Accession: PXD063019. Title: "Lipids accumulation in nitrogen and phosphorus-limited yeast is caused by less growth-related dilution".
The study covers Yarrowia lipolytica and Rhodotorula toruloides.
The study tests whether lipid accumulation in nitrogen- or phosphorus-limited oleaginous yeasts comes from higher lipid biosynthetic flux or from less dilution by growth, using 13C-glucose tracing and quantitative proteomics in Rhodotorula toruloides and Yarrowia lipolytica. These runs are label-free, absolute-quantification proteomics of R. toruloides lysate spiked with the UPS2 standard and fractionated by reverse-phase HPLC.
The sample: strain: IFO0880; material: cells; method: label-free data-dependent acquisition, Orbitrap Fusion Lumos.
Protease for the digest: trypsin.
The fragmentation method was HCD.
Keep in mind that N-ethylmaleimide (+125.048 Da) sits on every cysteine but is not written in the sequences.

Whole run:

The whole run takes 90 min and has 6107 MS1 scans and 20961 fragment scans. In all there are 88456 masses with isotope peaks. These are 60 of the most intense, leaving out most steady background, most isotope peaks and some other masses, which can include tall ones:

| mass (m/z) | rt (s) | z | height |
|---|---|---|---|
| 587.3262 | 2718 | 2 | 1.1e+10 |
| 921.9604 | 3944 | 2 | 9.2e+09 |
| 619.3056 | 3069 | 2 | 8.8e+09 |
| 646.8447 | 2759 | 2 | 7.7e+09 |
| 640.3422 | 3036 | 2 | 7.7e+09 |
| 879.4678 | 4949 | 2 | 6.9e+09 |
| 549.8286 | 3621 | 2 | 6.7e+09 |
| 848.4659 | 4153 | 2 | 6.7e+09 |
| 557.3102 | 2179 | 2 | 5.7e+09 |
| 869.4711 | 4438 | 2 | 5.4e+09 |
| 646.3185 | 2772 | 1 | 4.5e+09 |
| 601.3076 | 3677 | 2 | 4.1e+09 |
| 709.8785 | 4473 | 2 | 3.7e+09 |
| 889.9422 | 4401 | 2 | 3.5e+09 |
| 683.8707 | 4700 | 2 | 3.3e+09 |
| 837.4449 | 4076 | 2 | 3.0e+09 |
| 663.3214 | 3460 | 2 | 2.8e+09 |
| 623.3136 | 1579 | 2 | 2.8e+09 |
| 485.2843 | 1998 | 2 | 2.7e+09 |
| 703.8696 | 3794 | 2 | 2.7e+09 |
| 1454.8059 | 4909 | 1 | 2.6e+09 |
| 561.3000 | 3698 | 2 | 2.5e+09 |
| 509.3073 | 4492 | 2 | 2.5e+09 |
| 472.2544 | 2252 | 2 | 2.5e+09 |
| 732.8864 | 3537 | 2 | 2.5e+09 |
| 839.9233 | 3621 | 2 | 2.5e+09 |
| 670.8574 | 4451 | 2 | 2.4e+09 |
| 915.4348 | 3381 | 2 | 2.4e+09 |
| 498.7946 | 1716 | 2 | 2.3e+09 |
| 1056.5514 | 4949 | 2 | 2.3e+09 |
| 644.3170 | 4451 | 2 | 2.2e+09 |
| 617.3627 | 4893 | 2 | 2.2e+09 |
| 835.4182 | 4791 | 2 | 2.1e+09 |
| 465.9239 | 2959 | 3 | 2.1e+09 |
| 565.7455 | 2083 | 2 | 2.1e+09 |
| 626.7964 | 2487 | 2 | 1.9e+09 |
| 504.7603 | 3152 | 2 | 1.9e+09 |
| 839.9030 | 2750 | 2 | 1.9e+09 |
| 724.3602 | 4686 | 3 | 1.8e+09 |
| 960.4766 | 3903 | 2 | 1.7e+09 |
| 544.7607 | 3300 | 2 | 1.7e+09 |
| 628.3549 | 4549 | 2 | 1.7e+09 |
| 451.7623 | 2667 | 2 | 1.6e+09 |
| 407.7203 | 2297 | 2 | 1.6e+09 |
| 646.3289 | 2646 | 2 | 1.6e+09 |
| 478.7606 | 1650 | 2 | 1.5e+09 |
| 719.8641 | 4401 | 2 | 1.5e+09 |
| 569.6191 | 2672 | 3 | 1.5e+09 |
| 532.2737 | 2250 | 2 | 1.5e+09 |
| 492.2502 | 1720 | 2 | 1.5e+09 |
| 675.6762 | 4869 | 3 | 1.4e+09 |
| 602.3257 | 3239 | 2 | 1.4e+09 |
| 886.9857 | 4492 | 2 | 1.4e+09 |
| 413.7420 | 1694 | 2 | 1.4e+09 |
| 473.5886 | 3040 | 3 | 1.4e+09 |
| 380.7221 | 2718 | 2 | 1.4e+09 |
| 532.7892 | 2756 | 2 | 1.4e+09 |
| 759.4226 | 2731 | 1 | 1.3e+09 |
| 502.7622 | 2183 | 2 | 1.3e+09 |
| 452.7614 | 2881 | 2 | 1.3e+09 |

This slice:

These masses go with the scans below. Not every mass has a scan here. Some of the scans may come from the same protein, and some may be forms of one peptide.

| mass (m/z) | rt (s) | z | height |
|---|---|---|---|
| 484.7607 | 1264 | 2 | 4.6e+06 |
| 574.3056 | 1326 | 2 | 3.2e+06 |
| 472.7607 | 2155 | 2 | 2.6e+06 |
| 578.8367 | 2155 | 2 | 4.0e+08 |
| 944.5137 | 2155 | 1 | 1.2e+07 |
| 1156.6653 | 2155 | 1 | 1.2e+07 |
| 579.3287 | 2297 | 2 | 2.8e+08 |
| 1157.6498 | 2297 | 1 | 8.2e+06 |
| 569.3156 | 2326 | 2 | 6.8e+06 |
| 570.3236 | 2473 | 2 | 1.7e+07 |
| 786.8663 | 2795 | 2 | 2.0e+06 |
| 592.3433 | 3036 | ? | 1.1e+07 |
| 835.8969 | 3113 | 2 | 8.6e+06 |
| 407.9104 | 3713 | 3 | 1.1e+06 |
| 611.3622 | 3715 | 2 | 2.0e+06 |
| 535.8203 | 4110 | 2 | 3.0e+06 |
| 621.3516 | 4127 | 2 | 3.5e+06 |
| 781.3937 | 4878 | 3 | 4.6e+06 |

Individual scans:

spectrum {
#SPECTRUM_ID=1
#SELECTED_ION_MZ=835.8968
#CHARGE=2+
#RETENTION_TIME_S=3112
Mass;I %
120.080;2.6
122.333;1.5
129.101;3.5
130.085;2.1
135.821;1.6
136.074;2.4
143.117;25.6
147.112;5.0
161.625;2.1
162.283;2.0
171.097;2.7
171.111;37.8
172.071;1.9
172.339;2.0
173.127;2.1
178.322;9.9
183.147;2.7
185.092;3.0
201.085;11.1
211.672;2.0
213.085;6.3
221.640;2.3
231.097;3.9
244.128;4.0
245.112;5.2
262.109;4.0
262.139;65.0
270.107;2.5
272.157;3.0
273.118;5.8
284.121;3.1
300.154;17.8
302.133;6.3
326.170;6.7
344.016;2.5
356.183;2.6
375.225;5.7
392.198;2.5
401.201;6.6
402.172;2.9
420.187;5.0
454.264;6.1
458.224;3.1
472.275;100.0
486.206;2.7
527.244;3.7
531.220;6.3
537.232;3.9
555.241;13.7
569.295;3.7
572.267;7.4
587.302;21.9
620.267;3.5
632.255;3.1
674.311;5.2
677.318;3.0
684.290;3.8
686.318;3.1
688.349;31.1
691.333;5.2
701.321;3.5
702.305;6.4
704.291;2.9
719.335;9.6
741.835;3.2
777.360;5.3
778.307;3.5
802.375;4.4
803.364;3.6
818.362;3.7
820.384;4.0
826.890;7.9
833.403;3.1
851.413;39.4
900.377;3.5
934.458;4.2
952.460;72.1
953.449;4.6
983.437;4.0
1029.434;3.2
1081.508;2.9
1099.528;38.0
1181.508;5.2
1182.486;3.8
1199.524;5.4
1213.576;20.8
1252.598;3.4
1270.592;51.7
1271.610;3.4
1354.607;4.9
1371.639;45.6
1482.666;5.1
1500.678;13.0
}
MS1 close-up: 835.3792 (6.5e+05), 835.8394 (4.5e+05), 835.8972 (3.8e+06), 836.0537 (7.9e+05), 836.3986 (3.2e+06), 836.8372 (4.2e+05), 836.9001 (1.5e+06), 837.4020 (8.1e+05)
What it could be:
1. VAETGNFTYTDPIDK 99%
Protein: phosphoglucomutase (alpha-D-glucose-1,6-bisphosphate-dependent) (FGENESH: predicted gene_11.240, A0A0K3CLR6)
Peaks accounted for: 147.112 = y1 | 262.139 = y2 | 375.225 = y3 | 472.275 = y4 | 587.302 = y5 | 688.349 = y6 | 851.413 = y7 | 952.460 = y8 | 1099.528 = y9 | 1213.576 = y10 | 1270.592 = y11 | 1371.639 = y12 | 686.318 = y12^2 | 1500.678 = y13 | 171.111 = b2 | 300.154 = b3 | 401.201 = b4 | 458.224 = b5 | 572.267 = b6 | 719.335 = b7 | 820.384 = b8 | 983.437 = b9 | 1199.524 = b11 | 129.101 = y1-H2O | 130.085 = y1-NH3 | 244.128 = y2-H2O | 245.112 = y2-NH3 | 454.264 = y4-H2O | 569.295 = y5-H2O | 833.403 = y7-H2O | 934.458 = y8-H2O | 1081.508 = y9-H2O | 1354.607 = y12-NH3 | 677.318 = y12-H2O^2 | 1482.666 = y13-H2O | 741.835 = y13-H2O^2 | 777.360 = y14-H2O^2 | 555.241 = b6-NH3 | 701.321 = b7-H2O | 702.305 = b7-NH3 | 802.375 = b8-H2O | 803.364 = b8-NH3 | 1181.508 = b11-H2O | 1182.486 = b11-NH3 | 143.117 = a2 | 272.157 = a3 | 826.890 = p-H2O^2 | 172.071 = int. GN | 185.092 = int. DP-CO | 201.085 = int. AE | 213.085 = int. DP | 231.097 = int. ET | 273.118 = int. TGN | 284.121 = int. AET-H2O | 302.133 = int. AET | 326.170 = int. DPI | 420.187 = int. TGNF | 120.080 = F immonium | 136.074 = Y immonium

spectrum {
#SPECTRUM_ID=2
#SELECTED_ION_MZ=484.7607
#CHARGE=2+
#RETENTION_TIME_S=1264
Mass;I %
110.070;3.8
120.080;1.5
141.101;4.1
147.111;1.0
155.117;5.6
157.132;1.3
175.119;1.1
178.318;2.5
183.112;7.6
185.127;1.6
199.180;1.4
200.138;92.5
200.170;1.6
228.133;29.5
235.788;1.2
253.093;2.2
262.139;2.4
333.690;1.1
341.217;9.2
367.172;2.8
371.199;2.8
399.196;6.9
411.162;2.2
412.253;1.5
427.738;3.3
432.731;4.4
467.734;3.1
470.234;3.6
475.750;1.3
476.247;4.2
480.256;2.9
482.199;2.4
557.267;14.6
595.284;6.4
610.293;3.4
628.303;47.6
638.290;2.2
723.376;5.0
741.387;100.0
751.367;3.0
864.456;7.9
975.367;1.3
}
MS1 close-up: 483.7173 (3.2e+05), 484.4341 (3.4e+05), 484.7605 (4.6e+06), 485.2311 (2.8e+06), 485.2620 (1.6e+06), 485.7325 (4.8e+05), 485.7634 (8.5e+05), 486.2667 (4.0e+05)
What it could be:
1. NILASAHDK 99%
Protein: phosphoglucomutase (alpha-D-glucose-1,6-bisphosphate-dependent) (FGENESH: predicted gene_11.240, A0A0K3CLR6)
Peaks accounted for: 147.111 = y1 | 262.139 = y2 | 399.196 = y3 | 470.234 = y4 | 557.267 = y5 | 628.303 = y6 | 741.387 = y7 | 371.199 = y7^2 | 427.738 = y8^2 | 228.133 = b2 | 341.217 = b3 | 412.253 = b4 | 610.293 = y6-H2O | 723.376 = y7-H2O | 200.138 = a2 | 475.750 = p-H2O^2 | 476.247 = p-NH3^2 | 157.132 = int. LA-CO | 185.127 = int. LA | 253.093 = int. HD | 367.172 = int. ASAH | 411.162 = int. SAHD | 110.070 = H immonium

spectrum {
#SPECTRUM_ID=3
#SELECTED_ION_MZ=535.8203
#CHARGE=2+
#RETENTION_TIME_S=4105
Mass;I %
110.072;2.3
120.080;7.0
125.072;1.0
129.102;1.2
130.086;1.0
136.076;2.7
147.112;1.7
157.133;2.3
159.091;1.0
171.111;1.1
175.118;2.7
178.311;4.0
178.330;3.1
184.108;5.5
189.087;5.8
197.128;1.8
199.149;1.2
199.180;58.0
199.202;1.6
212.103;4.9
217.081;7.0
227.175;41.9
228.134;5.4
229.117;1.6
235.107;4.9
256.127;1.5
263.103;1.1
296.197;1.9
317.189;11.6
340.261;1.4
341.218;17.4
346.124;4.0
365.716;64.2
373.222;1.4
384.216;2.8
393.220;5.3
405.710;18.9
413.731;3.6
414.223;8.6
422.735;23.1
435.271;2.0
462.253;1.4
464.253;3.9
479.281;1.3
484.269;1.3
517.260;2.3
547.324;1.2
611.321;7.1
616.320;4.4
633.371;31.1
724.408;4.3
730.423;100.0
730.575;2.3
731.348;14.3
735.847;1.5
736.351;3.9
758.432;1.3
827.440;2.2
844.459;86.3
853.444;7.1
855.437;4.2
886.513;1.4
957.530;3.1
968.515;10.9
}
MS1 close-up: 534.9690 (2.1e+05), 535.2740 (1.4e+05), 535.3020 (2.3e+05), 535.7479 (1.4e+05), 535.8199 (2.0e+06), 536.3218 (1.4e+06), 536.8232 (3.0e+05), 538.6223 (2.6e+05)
What it could be:
1. LLNPPTFLR 90%
Protein: BY PROTMAP: gi|472584913|gb|EMS22488.1| fungal specific transcription factor [Rhodosporidium toruloides NP11] gi|647400951|emb|CDR46826.1| RHTO0S13e02300g1_1 [Rhodosporidium toruloides] (FGENESH: predicted gene_16.152, A0A0K3CRX2)
Peaks accounted for: 175.118 = y1 | 435.271 = y3 | 633.371 = y5 | 317.189 = y5^2 | 730.423 = y6 | 365.716 = y6^2 | 844.459 = y7 | 422.735 = y7^2 | 479.281 = y8^2 | 227.175 = b2 | 341.218 = b3 | 827.440 = y7-NH3 | 413.731 = y7-H2O^2 | 414.223 = y7-NH3^2 | 199.180 = a2 | 184.108 = int. NP-CO | 212.103 = int. NP | 228.134 = int. LN | 120.080 = F immonium

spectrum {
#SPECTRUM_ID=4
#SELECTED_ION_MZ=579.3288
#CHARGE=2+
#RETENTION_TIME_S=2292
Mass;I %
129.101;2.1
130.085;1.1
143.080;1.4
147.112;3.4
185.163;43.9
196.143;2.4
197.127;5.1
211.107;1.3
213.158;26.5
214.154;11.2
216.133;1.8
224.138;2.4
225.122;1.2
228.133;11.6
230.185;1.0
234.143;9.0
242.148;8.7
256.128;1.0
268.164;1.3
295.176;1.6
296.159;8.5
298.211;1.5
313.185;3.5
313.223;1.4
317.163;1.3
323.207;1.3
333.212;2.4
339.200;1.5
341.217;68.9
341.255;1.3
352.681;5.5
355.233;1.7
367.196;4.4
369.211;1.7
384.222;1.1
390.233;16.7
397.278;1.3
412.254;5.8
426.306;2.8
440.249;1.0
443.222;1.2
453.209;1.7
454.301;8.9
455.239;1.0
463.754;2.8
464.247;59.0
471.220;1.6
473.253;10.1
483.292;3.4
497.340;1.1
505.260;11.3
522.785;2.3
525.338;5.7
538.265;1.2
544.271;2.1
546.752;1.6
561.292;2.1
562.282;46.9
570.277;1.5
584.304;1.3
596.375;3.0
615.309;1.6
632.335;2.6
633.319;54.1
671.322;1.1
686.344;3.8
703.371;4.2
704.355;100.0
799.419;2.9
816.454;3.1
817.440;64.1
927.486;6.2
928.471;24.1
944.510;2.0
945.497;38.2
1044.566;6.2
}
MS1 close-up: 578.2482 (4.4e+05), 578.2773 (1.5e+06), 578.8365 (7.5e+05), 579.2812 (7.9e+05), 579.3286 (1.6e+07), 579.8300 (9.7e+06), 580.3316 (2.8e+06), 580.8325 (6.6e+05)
What it could be:
1. IVQIAAGN(+0.98)GVSK 99%
Protein: phosphoglucomutase (alpha-D-glucose-1,6-bisphosphate-dependent) (FGENESH: predicted gene_11.240, A0A0K3CLR6)
Peaks accounted for: 147.112 = y1 | 234.143 = y2 | 333.212 = y3 | 390.233 = y4 | 505.260 = y5 | 562.282 = y6 | 633.319 = y7 | 317.163 = y7^2 | 704.355 = y8 | 352.681 = y8^2 | 817.440 = y9 | 945.497 = y10 | 473.253 = y10^2 | 1044.566 = y11 | 522.785 = y11^2 | 213.158 = b2 | 341.217 = b3 | 454.301 = b4 | 525.338 = b5 | 596.375 = b6 | 129.101 = y1-H2O | 130.085 = y1-NH3 | 216.133 = y2-H2O | 544.271 = y6-H2O | 615.309 = y7-H2O | 686.344 = y8-H2O | 927.486 = y10-H2O | 928.471 = y10-NH3 | 464.247 = y10-H2O^2 | 323.207 = b3-H2O | 185.163 = a2 | 313.223 = a3 | 426.306 = a4 | 497.340 = a5 | 143.080 = int. AA | 214.154 = int. QI-CO | 228.133 = int. VQ | 242.148 = int. QI | 313.185 = int. QIA | 384.222 = int. QIAA | 412.254 = int. VQIA

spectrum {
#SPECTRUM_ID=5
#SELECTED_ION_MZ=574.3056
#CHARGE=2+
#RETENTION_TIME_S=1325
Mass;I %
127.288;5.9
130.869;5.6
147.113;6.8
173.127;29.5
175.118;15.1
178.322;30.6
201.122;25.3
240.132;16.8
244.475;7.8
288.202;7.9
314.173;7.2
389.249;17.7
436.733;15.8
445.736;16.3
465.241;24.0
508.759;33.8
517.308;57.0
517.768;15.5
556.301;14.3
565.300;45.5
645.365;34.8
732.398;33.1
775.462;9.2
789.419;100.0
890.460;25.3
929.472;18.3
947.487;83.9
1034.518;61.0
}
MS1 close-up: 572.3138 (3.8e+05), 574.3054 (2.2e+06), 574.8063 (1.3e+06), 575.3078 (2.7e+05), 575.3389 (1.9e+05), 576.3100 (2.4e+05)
What it could be:
1. LSGTGSQGATIR 99%
Protein: phosphoglucomutase (alpha-D-glucose-1,6-bisphosphate-dependent) (FGENESH: predicted gene_11.240, A0A0K3CLR6)
Peaks accounted for: 175.118 = y1 | 288.202 = y2 | 389.249 = y3 | 517.308 = y5 | 645.365 = y6 | 732.398 = y7 | 789.419 = y8 | 890.460 = y9 | 445.736 = y9^2 | 947.487 = y10 | 1034.518 = y11 | 517.768 = y11^2 | 201.122 = b2 | 436.733 = y9-H2O^2 | 929.472 = y10-H2O | 465.241 = y10-H2O^2 | 508.759 = y11-H2O^2 | 240.132 = b3-H2O | 173.127 = a2 | 565.300 = p-H2O^2

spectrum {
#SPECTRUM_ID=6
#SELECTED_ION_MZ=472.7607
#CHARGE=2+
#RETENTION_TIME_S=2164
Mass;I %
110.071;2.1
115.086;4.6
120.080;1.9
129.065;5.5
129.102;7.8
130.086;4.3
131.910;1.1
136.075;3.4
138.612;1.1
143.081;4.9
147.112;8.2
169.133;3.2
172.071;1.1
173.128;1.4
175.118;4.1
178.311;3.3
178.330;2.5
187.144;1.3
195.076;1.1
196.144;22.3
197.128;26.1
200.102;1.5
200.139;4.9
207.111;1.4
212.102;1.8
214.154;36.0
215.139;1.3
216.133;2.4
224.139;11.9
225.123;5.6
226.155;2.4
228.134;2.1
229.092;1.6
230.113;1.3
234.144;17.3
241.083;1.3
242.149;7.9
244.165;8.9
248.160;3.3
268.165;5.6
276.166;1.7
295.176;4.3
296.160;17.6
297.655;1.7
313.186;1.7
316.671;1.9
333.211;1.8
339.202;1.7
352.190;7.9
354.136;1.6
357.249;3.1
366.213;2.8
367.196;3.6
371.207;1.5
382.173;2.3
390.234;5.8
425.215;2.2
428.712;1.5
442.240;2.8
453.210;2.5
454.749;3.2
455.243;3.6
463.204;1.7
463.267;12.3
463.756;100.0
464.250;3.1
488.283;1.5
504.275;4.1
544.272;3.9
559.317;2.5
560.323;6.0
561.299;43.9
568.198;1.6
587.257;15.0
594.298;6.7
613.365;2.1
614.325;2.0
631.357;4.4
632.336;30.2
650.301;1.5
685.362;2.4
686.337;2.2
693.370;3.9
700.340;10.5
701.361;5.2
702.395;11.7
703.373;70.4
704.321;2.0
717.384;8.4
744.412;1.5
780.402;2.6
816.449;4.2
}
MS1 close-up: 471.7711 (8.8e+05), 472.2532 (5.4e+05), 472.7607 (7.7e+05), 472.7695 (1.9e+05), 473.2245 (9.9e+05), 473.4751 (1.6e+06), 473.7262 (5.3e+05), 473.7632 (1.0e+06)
Against scan 4, this peptide measures about 213.14 Da lighter. Recurring here: scan 4's y1, y2, y3 and y4.
What it could be:
1. QIAAGNGVSK 99%
Protein: phosphoglucomutase (alpha-D-glucose-1,6-bisphosphate-dependent) (FGENESH: predicted gene_11.240, A0A0K3CLR6)
Peaks accounted for: 147.112 = y1 | 234.144 = y2 | 333.211 = y3 | 390.234 = y4 | 504.275 = y5 | 561.299 = y6 | 632.336 = y7 | 316.671 = y7^2 | 703.373 = y8 | 352.190 = y8^2 | 816.449 = y9 | 242.149 = b2 | 313.186 = b3 | 129.102 = y1-H2O | 130.086 = y1-NH3 | 216.133 = y2-H2O | 544.272 = y6-NH3 | 614.325 = y7-H2O | 685.362 = y8-H2O | 686.337 = y8-NH3 | 224.139 = b2-H2O | 225.123 = b2-NH3 | 295.176 = b3-H2O | 296.160 = b3-NH3 | 366.213 = b4-H2O | 367.196 = b4-NH3 | 594.298 = b7-H2O | 693.370 = b8-H2O | 780.402 = b9-H2O | 214.154 = a2 | 463.756 = p-H2O^2 | 464.250 = p-NH3^2 | 115.086 = int. AA-CO | 129.065 = int. AG | 143.081 = int. AA | 172.071 = int. GN | 200.102 = int. AAG | 229.092 = int. GNG

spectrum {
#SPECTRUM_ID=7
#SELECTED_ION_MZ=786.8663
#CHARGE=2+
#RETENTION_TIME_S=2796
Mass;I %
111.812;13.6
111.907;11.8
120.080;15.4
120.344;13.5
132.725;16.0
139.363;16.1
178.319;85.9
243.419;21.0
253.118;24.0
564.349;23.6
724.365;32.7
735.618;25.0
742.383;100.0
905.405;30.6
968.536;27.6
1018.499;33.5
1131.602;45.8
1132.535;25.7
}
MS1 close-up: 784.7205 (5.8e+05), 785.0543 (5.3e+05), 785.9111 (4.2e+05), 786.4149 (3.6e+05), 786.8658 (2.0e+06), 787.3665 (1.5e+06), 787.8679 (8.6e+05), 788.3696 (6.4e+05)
What it could be:
1. RYVNDEQLNSTSF 90%
Protein: FAD-binding domain-containing protein (AAT19DRAFT_10338, A0A2T0A0D9)
Peaks accounted for: 253.118 = y2 | 905.405 = b7 | 1018.499 = b8 | 1132.535 = b9 | 120.080 = F immonium

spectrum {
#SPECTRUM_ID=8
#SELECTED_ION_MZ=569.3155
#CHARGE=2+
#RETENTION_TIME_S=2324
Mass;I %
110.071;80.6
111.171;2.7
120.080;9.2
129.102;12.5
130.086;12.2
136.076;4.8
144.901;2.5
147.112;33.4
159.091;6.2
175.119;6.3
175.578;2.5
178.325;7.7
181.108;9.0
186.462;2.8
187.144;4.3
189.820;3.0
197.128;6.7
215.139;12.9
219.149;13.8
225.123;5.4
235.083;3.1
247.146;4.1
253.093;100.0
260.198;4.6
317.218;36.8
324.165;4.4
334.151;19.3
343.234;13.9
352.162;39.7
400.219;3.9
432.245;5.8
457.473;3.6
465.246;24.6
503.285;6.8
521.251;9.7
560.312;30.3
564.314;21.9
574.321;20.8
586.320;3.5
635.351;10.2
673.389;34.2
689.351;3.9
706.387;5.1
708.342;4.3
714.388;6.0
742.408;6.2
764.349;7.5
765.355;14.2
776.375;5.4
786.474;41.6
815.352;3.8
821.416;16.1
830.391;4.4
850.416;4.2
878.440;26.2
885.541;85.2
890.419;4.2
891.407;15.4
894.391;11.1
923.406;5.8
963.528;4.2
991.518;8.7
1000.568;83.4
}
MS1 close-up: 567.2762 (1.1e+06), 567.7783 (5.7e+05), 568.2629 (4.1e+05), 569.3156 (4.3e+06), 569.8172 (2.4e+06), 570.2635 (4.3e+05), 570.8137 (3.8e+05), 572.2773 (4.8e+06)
What it could be:
1. HDVIVAADGIK 99%
Protein: FAD-binding domain-containing protein (AAT19DRAFT_10338, A0A2T0A0D9)
Peaks accounted for: 147.112 = y1 | 260.198 = y2 | 317.218 = y3 | 432.245 = y4 | 503.285 = y5 | 574.321 = y6 | 673.389 = y7 | 786.474 = y8 | 885.541 = y9 | 1000.568 = y10 | 253.093 = b2 | 352.162 = b3 | 465.246 = b4 | 564.314 = b5 | 635.351 = b6 | 706.387 = b7 | 821.416 = b8 | 878.440 = b9 | 991.518 = b10 | 129.102 = y1-H2O | 130.086 = y1-NH3 | 235.083 = b2-H2O | 334.151 = b3-H2O | 324.165 = a3 | 963.528 = a10 | 560.312 = p-H2O^2 | 110.071 = H immonium

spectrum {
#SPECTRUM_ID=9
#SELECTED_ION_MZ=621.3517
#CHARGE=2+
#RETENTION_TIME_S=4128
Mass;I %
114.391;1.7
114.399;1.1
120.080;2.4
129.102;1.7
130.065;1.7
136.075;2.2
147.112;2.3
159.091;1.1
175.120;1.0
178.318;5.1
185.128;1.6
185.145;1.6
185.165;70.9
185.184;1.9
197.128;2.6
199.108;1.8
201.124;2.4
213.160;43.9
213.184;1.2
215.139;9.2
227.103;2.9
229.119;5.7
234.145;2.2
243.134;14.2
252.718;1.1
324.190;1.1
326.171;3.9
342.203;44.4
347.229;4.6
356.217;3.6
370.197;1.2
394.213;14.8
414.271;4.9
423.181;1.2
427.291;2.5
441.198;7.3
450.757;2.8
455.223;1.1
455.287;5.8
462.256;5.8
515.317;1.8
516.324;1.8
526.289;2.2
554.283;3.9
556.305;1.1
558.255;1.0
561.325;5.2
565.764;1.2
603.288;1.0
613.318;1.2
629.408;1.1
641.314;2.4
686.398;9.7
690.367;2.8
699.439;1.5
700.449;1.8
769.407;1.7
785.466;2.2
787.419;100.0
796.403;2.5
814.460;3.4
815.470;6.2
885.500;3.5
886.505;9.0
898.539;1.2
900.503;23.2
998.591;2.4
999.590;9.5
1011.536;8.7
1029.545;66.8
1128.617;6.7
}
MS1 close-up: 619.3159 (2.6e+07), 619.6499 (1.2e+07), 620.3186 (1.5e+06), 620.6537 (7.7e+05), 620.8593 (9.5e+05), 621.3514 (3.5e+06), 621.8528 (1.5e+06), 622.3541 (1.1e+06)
What it could be:
1. LVELPEVDLSK 99%
Protein: phosphoglucomutase (alpha-D-glucose-1,6-bisphosphate-dependent) (FGENESH: predicted gene_11.240, A0A0K3CLR6)
Peaks accounted for: 147.112 = y1 | 234.145 = y2 | 347.229 = y3 | 462.256 = y4 | 561.325 = y5 | 690.367 = y6 | 787.419 = y7 | 394.213 = y7^2 | 900.503 = y8 | 450.757 = y8^2 | 1029.545 = y9 | 1128.617 = y10 | 213.160 = b2 | 342.203 = b3 | 455.287 = b4 | 129.102 = y1-H2O | 769.407 = y7-H2O | 1011.536 = y9-H2O | 324.190 = b3-H2O | 185.165 = a2 | 427.291 = a4 | 199.108 = int. PE-CO | 201.124 = int. LS | 215.139 = int. EL-CO | 227.103 = int. PE | 229.119 = int. VE | 243.134 = int. EL | 326.171 = int. PEV | 441.198 = int. PEVD | 554.283 = int. PEVDL | 641.314 = int. PEVDLS

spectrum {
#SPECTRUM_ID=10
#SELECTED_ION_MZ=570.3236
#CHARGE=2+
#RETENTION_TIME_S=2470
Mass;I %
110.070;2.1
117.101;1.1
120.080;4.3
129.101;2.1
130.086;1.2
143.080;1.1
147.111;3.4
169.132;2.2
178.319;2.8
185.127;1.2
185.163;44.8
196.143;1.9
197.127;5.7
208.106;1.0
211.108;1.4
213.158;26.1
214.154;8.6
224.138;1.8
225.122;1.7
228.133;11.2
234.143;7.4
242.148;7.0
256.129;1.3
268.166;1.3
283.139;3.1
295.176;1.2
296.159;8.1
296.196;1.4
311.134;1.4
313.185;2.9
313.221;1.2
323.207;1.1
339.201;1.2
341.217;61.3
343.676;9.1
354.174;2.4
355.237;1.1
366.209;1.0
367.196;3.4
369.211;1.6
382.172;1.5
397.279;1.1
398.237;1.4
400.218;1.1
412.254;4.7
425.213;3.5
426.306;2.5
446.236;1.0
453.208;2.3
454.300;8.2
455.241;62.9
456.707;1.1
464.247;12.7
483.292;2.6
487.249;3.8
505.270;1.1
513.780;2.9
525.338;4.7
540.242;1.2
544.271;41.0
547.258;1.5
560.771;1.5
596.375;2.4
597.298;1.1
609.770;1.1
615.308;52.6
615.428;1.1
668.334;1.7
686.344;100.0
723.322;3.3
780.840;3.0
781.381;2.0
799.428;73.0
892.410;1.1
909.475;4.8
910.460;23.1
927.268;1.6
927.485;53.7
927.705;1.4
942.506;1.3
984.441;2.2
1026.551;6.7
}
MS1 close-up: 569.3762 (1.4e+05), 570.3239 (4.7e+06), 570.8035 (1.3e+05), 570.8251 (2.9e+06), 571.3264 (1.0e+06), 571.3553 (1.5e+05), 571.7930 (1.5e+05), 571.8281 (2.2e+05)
Compared with scan 4, this peptide measures about 18.01 Da lighter. Recurring here: scan 4's b2, b3, b4, b5, b6, y1 and y2. Shifted by that mass, divided by the ion's charge: that scan's y5 to 487.249, y6 to 544.271, y7 to 615.308, y8 to 686.344, y8^2 to 343.676.
What it could be:
1. IVQIAAGN(-17.03)GVSK 70%
Protein: phosphoglucomutase (alpha-D-glucose-1,6-bisphosphate-dependent) (FGENESH: predicted gene_11.240, A0A0K3CLR6), if the peptide is right
Peaks accounted for: 147.111 = y1 | 234.143 = y2 | 487.249 = y5 | 544.271 = y6 | 615.308 = y7 | 686.344 = y8 | 343.676 = y8^2 | 799.428 = y9 | 400.218 = y9^2 | 927.485 = y10 | 464.247 = y10^2 | 1026.551 = y11 | 513.780 = y11^2 | 213.158 = b2 | 341.217 = b3 | 454.300 = b4 | 525.338 = b5 | 596.375 = b6 | 129.101 = y1-H2O | 130.086 = y1-NH3 | 597.298 = y7-H2O | 668.334 = y8-H2O | 909.475 = y10-H2O | 910.460 = y10-NH3 | 455.241 = y10-H2O^2 | 505.270 = y11-NH3^2 | 323.207 = b3-H2O | 185.163 = a2 | 313.221 = a3 | 426.306 = a4 | 143.080 = int. AA | 185.127 = int. IA | 214.154 = int. QI-CO | 228.133 = int. VQ | 242.148 = int. QI | 311.134 = int. GN(-17.03)GV | 313.185 = int. QIA | 412.254 = int. VQIA

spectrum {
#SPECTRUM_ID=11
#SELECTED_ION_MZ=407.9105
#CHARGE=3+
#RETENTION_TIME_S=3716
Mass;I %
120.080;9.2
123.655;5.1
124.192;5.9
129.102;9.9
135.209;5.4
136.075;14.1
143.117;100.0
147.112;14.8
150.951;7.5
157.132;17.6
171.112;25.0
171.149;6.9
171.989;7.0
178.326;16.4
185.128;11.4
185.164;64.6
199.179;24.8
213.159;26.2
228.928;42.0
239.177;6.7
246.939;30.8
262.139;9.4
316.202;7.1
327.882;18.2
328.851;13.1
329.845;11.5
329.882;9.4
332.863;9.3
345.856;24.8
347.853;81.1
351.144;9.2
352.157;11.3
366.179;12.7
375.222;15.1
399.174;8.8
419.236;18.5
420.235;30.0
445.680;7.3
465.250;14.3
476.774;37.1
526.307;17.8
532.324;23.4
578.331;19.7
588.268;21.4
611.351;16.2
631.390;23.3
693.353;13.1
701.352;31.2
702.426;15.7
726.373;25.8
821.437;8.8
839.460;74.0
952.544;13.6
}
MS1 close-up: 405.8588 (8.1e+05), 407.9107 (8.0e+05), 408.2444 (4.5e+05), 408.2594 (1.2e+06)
What it could be:
1. AVVILDHVLDK 99%
Protein: BY PROTMAP: gi|472584913|gb|EMS22488.1| fungal specific transcription factor [Rhodosporidium toruloides NP11] gi|647400951|emb|CDR46826.1| RHTO0S13e02300g1_1 [Rhodosporidium toruloides] (FGENESH: predicted gene_16.152, A0A0K3CRX2)
Peaks accounted for: 147.112 = y1 | 262.139 = y2 | 375.222 = y3 | 611.351 = y5 | 726.373 = y6 | 839.460 = y7 | 420.235 = y7^2 | 952.544 = y8 | 476.774 = y8^2 | 526.307 = y9^2 | 171.112 = b2 | 129.102 = y1-H2O | 821.437 = y7-H2O | 143.117 = a2

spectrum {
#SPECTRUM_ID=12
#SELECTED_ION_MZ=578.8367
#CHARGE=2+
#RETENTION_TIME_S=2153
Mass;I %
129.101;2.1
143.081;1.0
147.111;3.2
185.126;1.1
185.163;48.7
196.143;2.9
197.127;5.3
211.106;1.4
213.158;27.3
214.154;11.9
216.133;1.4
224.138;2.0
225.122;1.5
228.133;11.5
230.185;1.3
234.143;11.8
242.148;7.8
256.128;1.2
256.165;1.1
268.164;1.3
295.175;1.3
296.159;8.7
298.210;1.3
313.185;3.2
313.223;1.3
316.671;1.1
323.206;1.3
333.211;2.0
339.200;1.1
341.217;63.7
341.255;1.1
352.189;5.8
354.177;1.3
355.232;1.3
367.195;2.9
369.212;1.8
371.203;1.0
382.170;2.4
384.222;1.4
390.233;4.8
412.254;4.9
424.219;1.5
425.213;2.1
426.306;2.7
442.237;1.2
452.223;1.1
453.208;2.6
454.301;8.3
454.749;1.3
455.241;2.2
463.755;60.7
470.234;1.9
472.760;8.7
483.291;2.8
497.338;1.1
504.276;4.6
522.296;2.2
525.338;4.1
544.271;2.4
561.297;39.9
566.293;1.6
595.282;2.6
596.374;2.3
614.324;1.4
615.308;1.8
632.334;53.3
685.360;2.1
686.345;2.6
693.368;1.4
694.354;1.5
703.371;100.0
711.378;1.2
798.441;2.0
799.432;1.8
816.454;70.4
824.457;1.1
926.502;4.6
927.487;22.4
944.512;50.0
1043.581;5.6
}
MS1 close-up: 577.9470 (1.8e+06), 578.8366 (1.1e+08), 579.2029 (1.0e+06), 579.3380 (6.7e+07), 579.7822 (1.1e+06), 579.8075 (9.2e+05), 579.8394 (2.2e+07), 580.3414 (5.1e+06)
Relative to scan 4, this peptide measures about 0.98 Da lighter. Shared peaks include scan 4's b3, b4, b5, b6, y1, y2, y3 and y4. Shifted by that mass, divided by the ion's charge: that scan's y5 to 504.276, y6 to 561.297, y7 to 632.334, y7^2 to 316.671, y8 to 703.371.
What it could be:
1. IVQIAAGNGVSK 99%
Protein: phosphoglucomutase (alpha-D-glucose-1,6-bisphosphate-dependent) (FGENESH: predicted gene_11.240, A0A0K3CLR6)
Peaks accounted for: 147.111 = y1 | 234.143 = y2 | 333.211 = y3 | 390.233 = y4 | 504.276 = y5 | 561.297 = y6 | 632.334 = y7 | 316.671 = y7^2 | 703.371 = y8 | 352.189 = y8^2 | 816.454 = y9 | 944.512 = y10 | 472.760 = y10^2 | 1043.581 = y11 | 522.296 = y11^2 | 213.158 = b2 | 341.217 = b3 | 454.301 = b4 | 525.338 = b5 | 596.374 = b6 | 824.457 = b9 | 129.101 = y1-H2O | 216.133 = y2-H2O | 544.271 = y6-NH3 | 614.324 = y7-H2O | 615.308 = y7-NH3 | 685.360 = y8-H2O | 686.345 = y8-NH3 | 798.441 = y9-H2O | 799.432 = y9-NH3 | 926.502 = y10-H2O | 927.487 = y10-NH3 | 463.755 = y10-H2O^2 | 323.206 = b3-H2O | 185.163 = a2 | 313.223 = a3 | 426.306 = a4 | 143.081 = int. AA | 185.126 = int. IA | 214.154 = int. QI-CO | 228.133 = int. VQ | 242.148 = int. QI | 256.165 = int. IAA | 313.185 = int. QIA | 384.222 = int. QIAA | 412.254 = int. VQIA

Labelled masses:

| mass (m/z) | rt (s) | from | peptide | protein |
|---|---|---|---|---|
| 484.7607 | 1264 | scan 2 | NILASAHDK | phosphoglucomutase (alpha-D-glucose-1,6-bisphosphate-dependent) (A0A0K3CLR6) |
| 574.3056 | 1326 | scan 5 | LSGTGSQGATIR | phosphoglucomutase (alpha-D-glucose-1,6-bisphosphate-dependent) (A0A0K3CLR6) |
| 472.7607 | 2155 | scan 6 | QIAAGNGVSK | phosphoglucomutase (alpha-D-glucose-1,6-bisphosphate-dependent) (A0A0K3CLR6) |
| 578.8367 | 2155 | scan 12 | IVQIAAGNGVSK | phosphoglucomutase (alpha-D-glucose-1,6-bisphosphate-dependent) (A0A0K3CLR6) |
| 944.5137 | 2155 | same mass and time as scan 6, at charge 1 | QIAAGNGVSK | phosphoglucomutase (alpha-D-glucose-1,6-bisphosphate-dependent) (A0A0K3CLR6) |
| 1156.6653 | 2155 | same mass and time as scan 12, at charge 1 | IVQIAAGNGVSK | phosphoglucomutase (alpha-D-glucose-1,6-bisphosphate-dependent) (A0A0K3CLR6) |
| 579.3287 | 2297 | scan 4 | IVQIAAGN(+0.98)GVSK | phosphoglucomutase (alpha-D-glucose-1,6-bisphosphate-dependent) (A0A0K3CLR6) |
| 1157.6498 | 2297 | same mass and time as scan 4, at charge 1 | IVQIAAGN(+0.98)GVSK | phosphoglucomutase (alpha-D-glucose-1,6-bisphosphate-dependent) (A0A0K3CLR6) |
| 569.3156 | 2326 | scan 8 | HDVIVAADGIK | FAD-binding domain-containing protein (A0A2T0A0D9) |
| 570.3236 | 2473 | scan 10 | IVQIAAGN(-17.03)GVSK (uncertain) | phosphoglucomutase (alpha-D-glucose-1,6-bisphosphate-dependent) (A0A0K3CLR6), if the peptide is right |
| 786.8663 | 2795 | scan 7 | RYVNDEQLNSTSF | FAD-binding domain-containing protein (A0A2T0A0D9) |
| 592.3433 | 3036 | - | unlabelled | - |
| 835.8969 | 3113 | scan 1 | VAETGNFTYTDPIDK | phosphoglucomutase (alpha-D-glucose-1,6-bisphosphate-dependent) (A0A0K3CLR6) |
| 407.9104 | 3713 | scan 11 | AVVILDHVLDK | BY PROTMAP: gi|472584913|gb|EMS22488.1| fungal specific transcription factor [Rhodosporidium toruloides NP11] gi|647400951|emb|CDR46826.1| RHTO0S13e02300g1_1 [Rhodosporidium toruloides] (A0A0K3CRX2) |
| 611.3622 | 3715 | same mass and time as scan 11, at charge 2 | AVVILDHVLDK | BY PROTMAP: gi|472584913|gb|EMS22488.1| fungal specific transcription factor [Rhodosporidium toruloides NP11] gi|647400951|emb|CDR46826.1| RHTO0S13e02300g1_1 [Rhodosporidium toruloides] (A0A0K3CRX2) |
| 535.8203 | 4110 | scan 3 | LLNPPTFLR | BY PROTMAP: gi|472584913|gb|EMS22488.1| fungal specific transcription factor [Rhodosporidium toruloides NP11] gi|647400951|emb|CDR46826.1| RHTO0S13e02300g1_1 [Rhodosporidium toruloides] (A0A0K3CRX2) |
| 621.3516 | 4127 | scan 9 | LVELPEVDLSK | phosphoglucomutase (alpha-D-glucose-1,6-bisphosphate-dependent) (A0A0K3CLR6) |
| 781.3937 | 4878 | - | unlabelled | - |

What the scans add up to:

- Scans 1, 2, 4, 5, 6, 9 and 12: 6 peptides of phosphoglucomutase (alpha-D-glucose-1,6-bisphosphate-dependent) (FGENESH: predicted gene_11.240, A0A0K3CLR6). These scans cover residues 1294-1305, 1379-1389, 1612-1620, 1686-1700 and 1722-1733 of its 2206 residues. Scan 10 may belong here too.
- Scans 3 and 11: 2 peptides of BY PROTMAP: gi|472584913|gb|EMS22488.1| fungal specific transcription factor [Rhodosporidium toruloides NP11] gi|647400951|emb|CDR46826.1| RHTO0S13e02300g1_1 [Rhodosporidium toruloides] (FGENESH: predicted gene_16.152, A0A0K3CRX2). These scans cover residues 251-259 and 596-606 of its 755 residues.
- Scans 7 and 8: 2 peptides of FAD-binding domain-containing protein (AAT19DRAFT_10338, A0A2T0A0D9). These scans cover residues 96-108 and 168-178 of its 439 residues.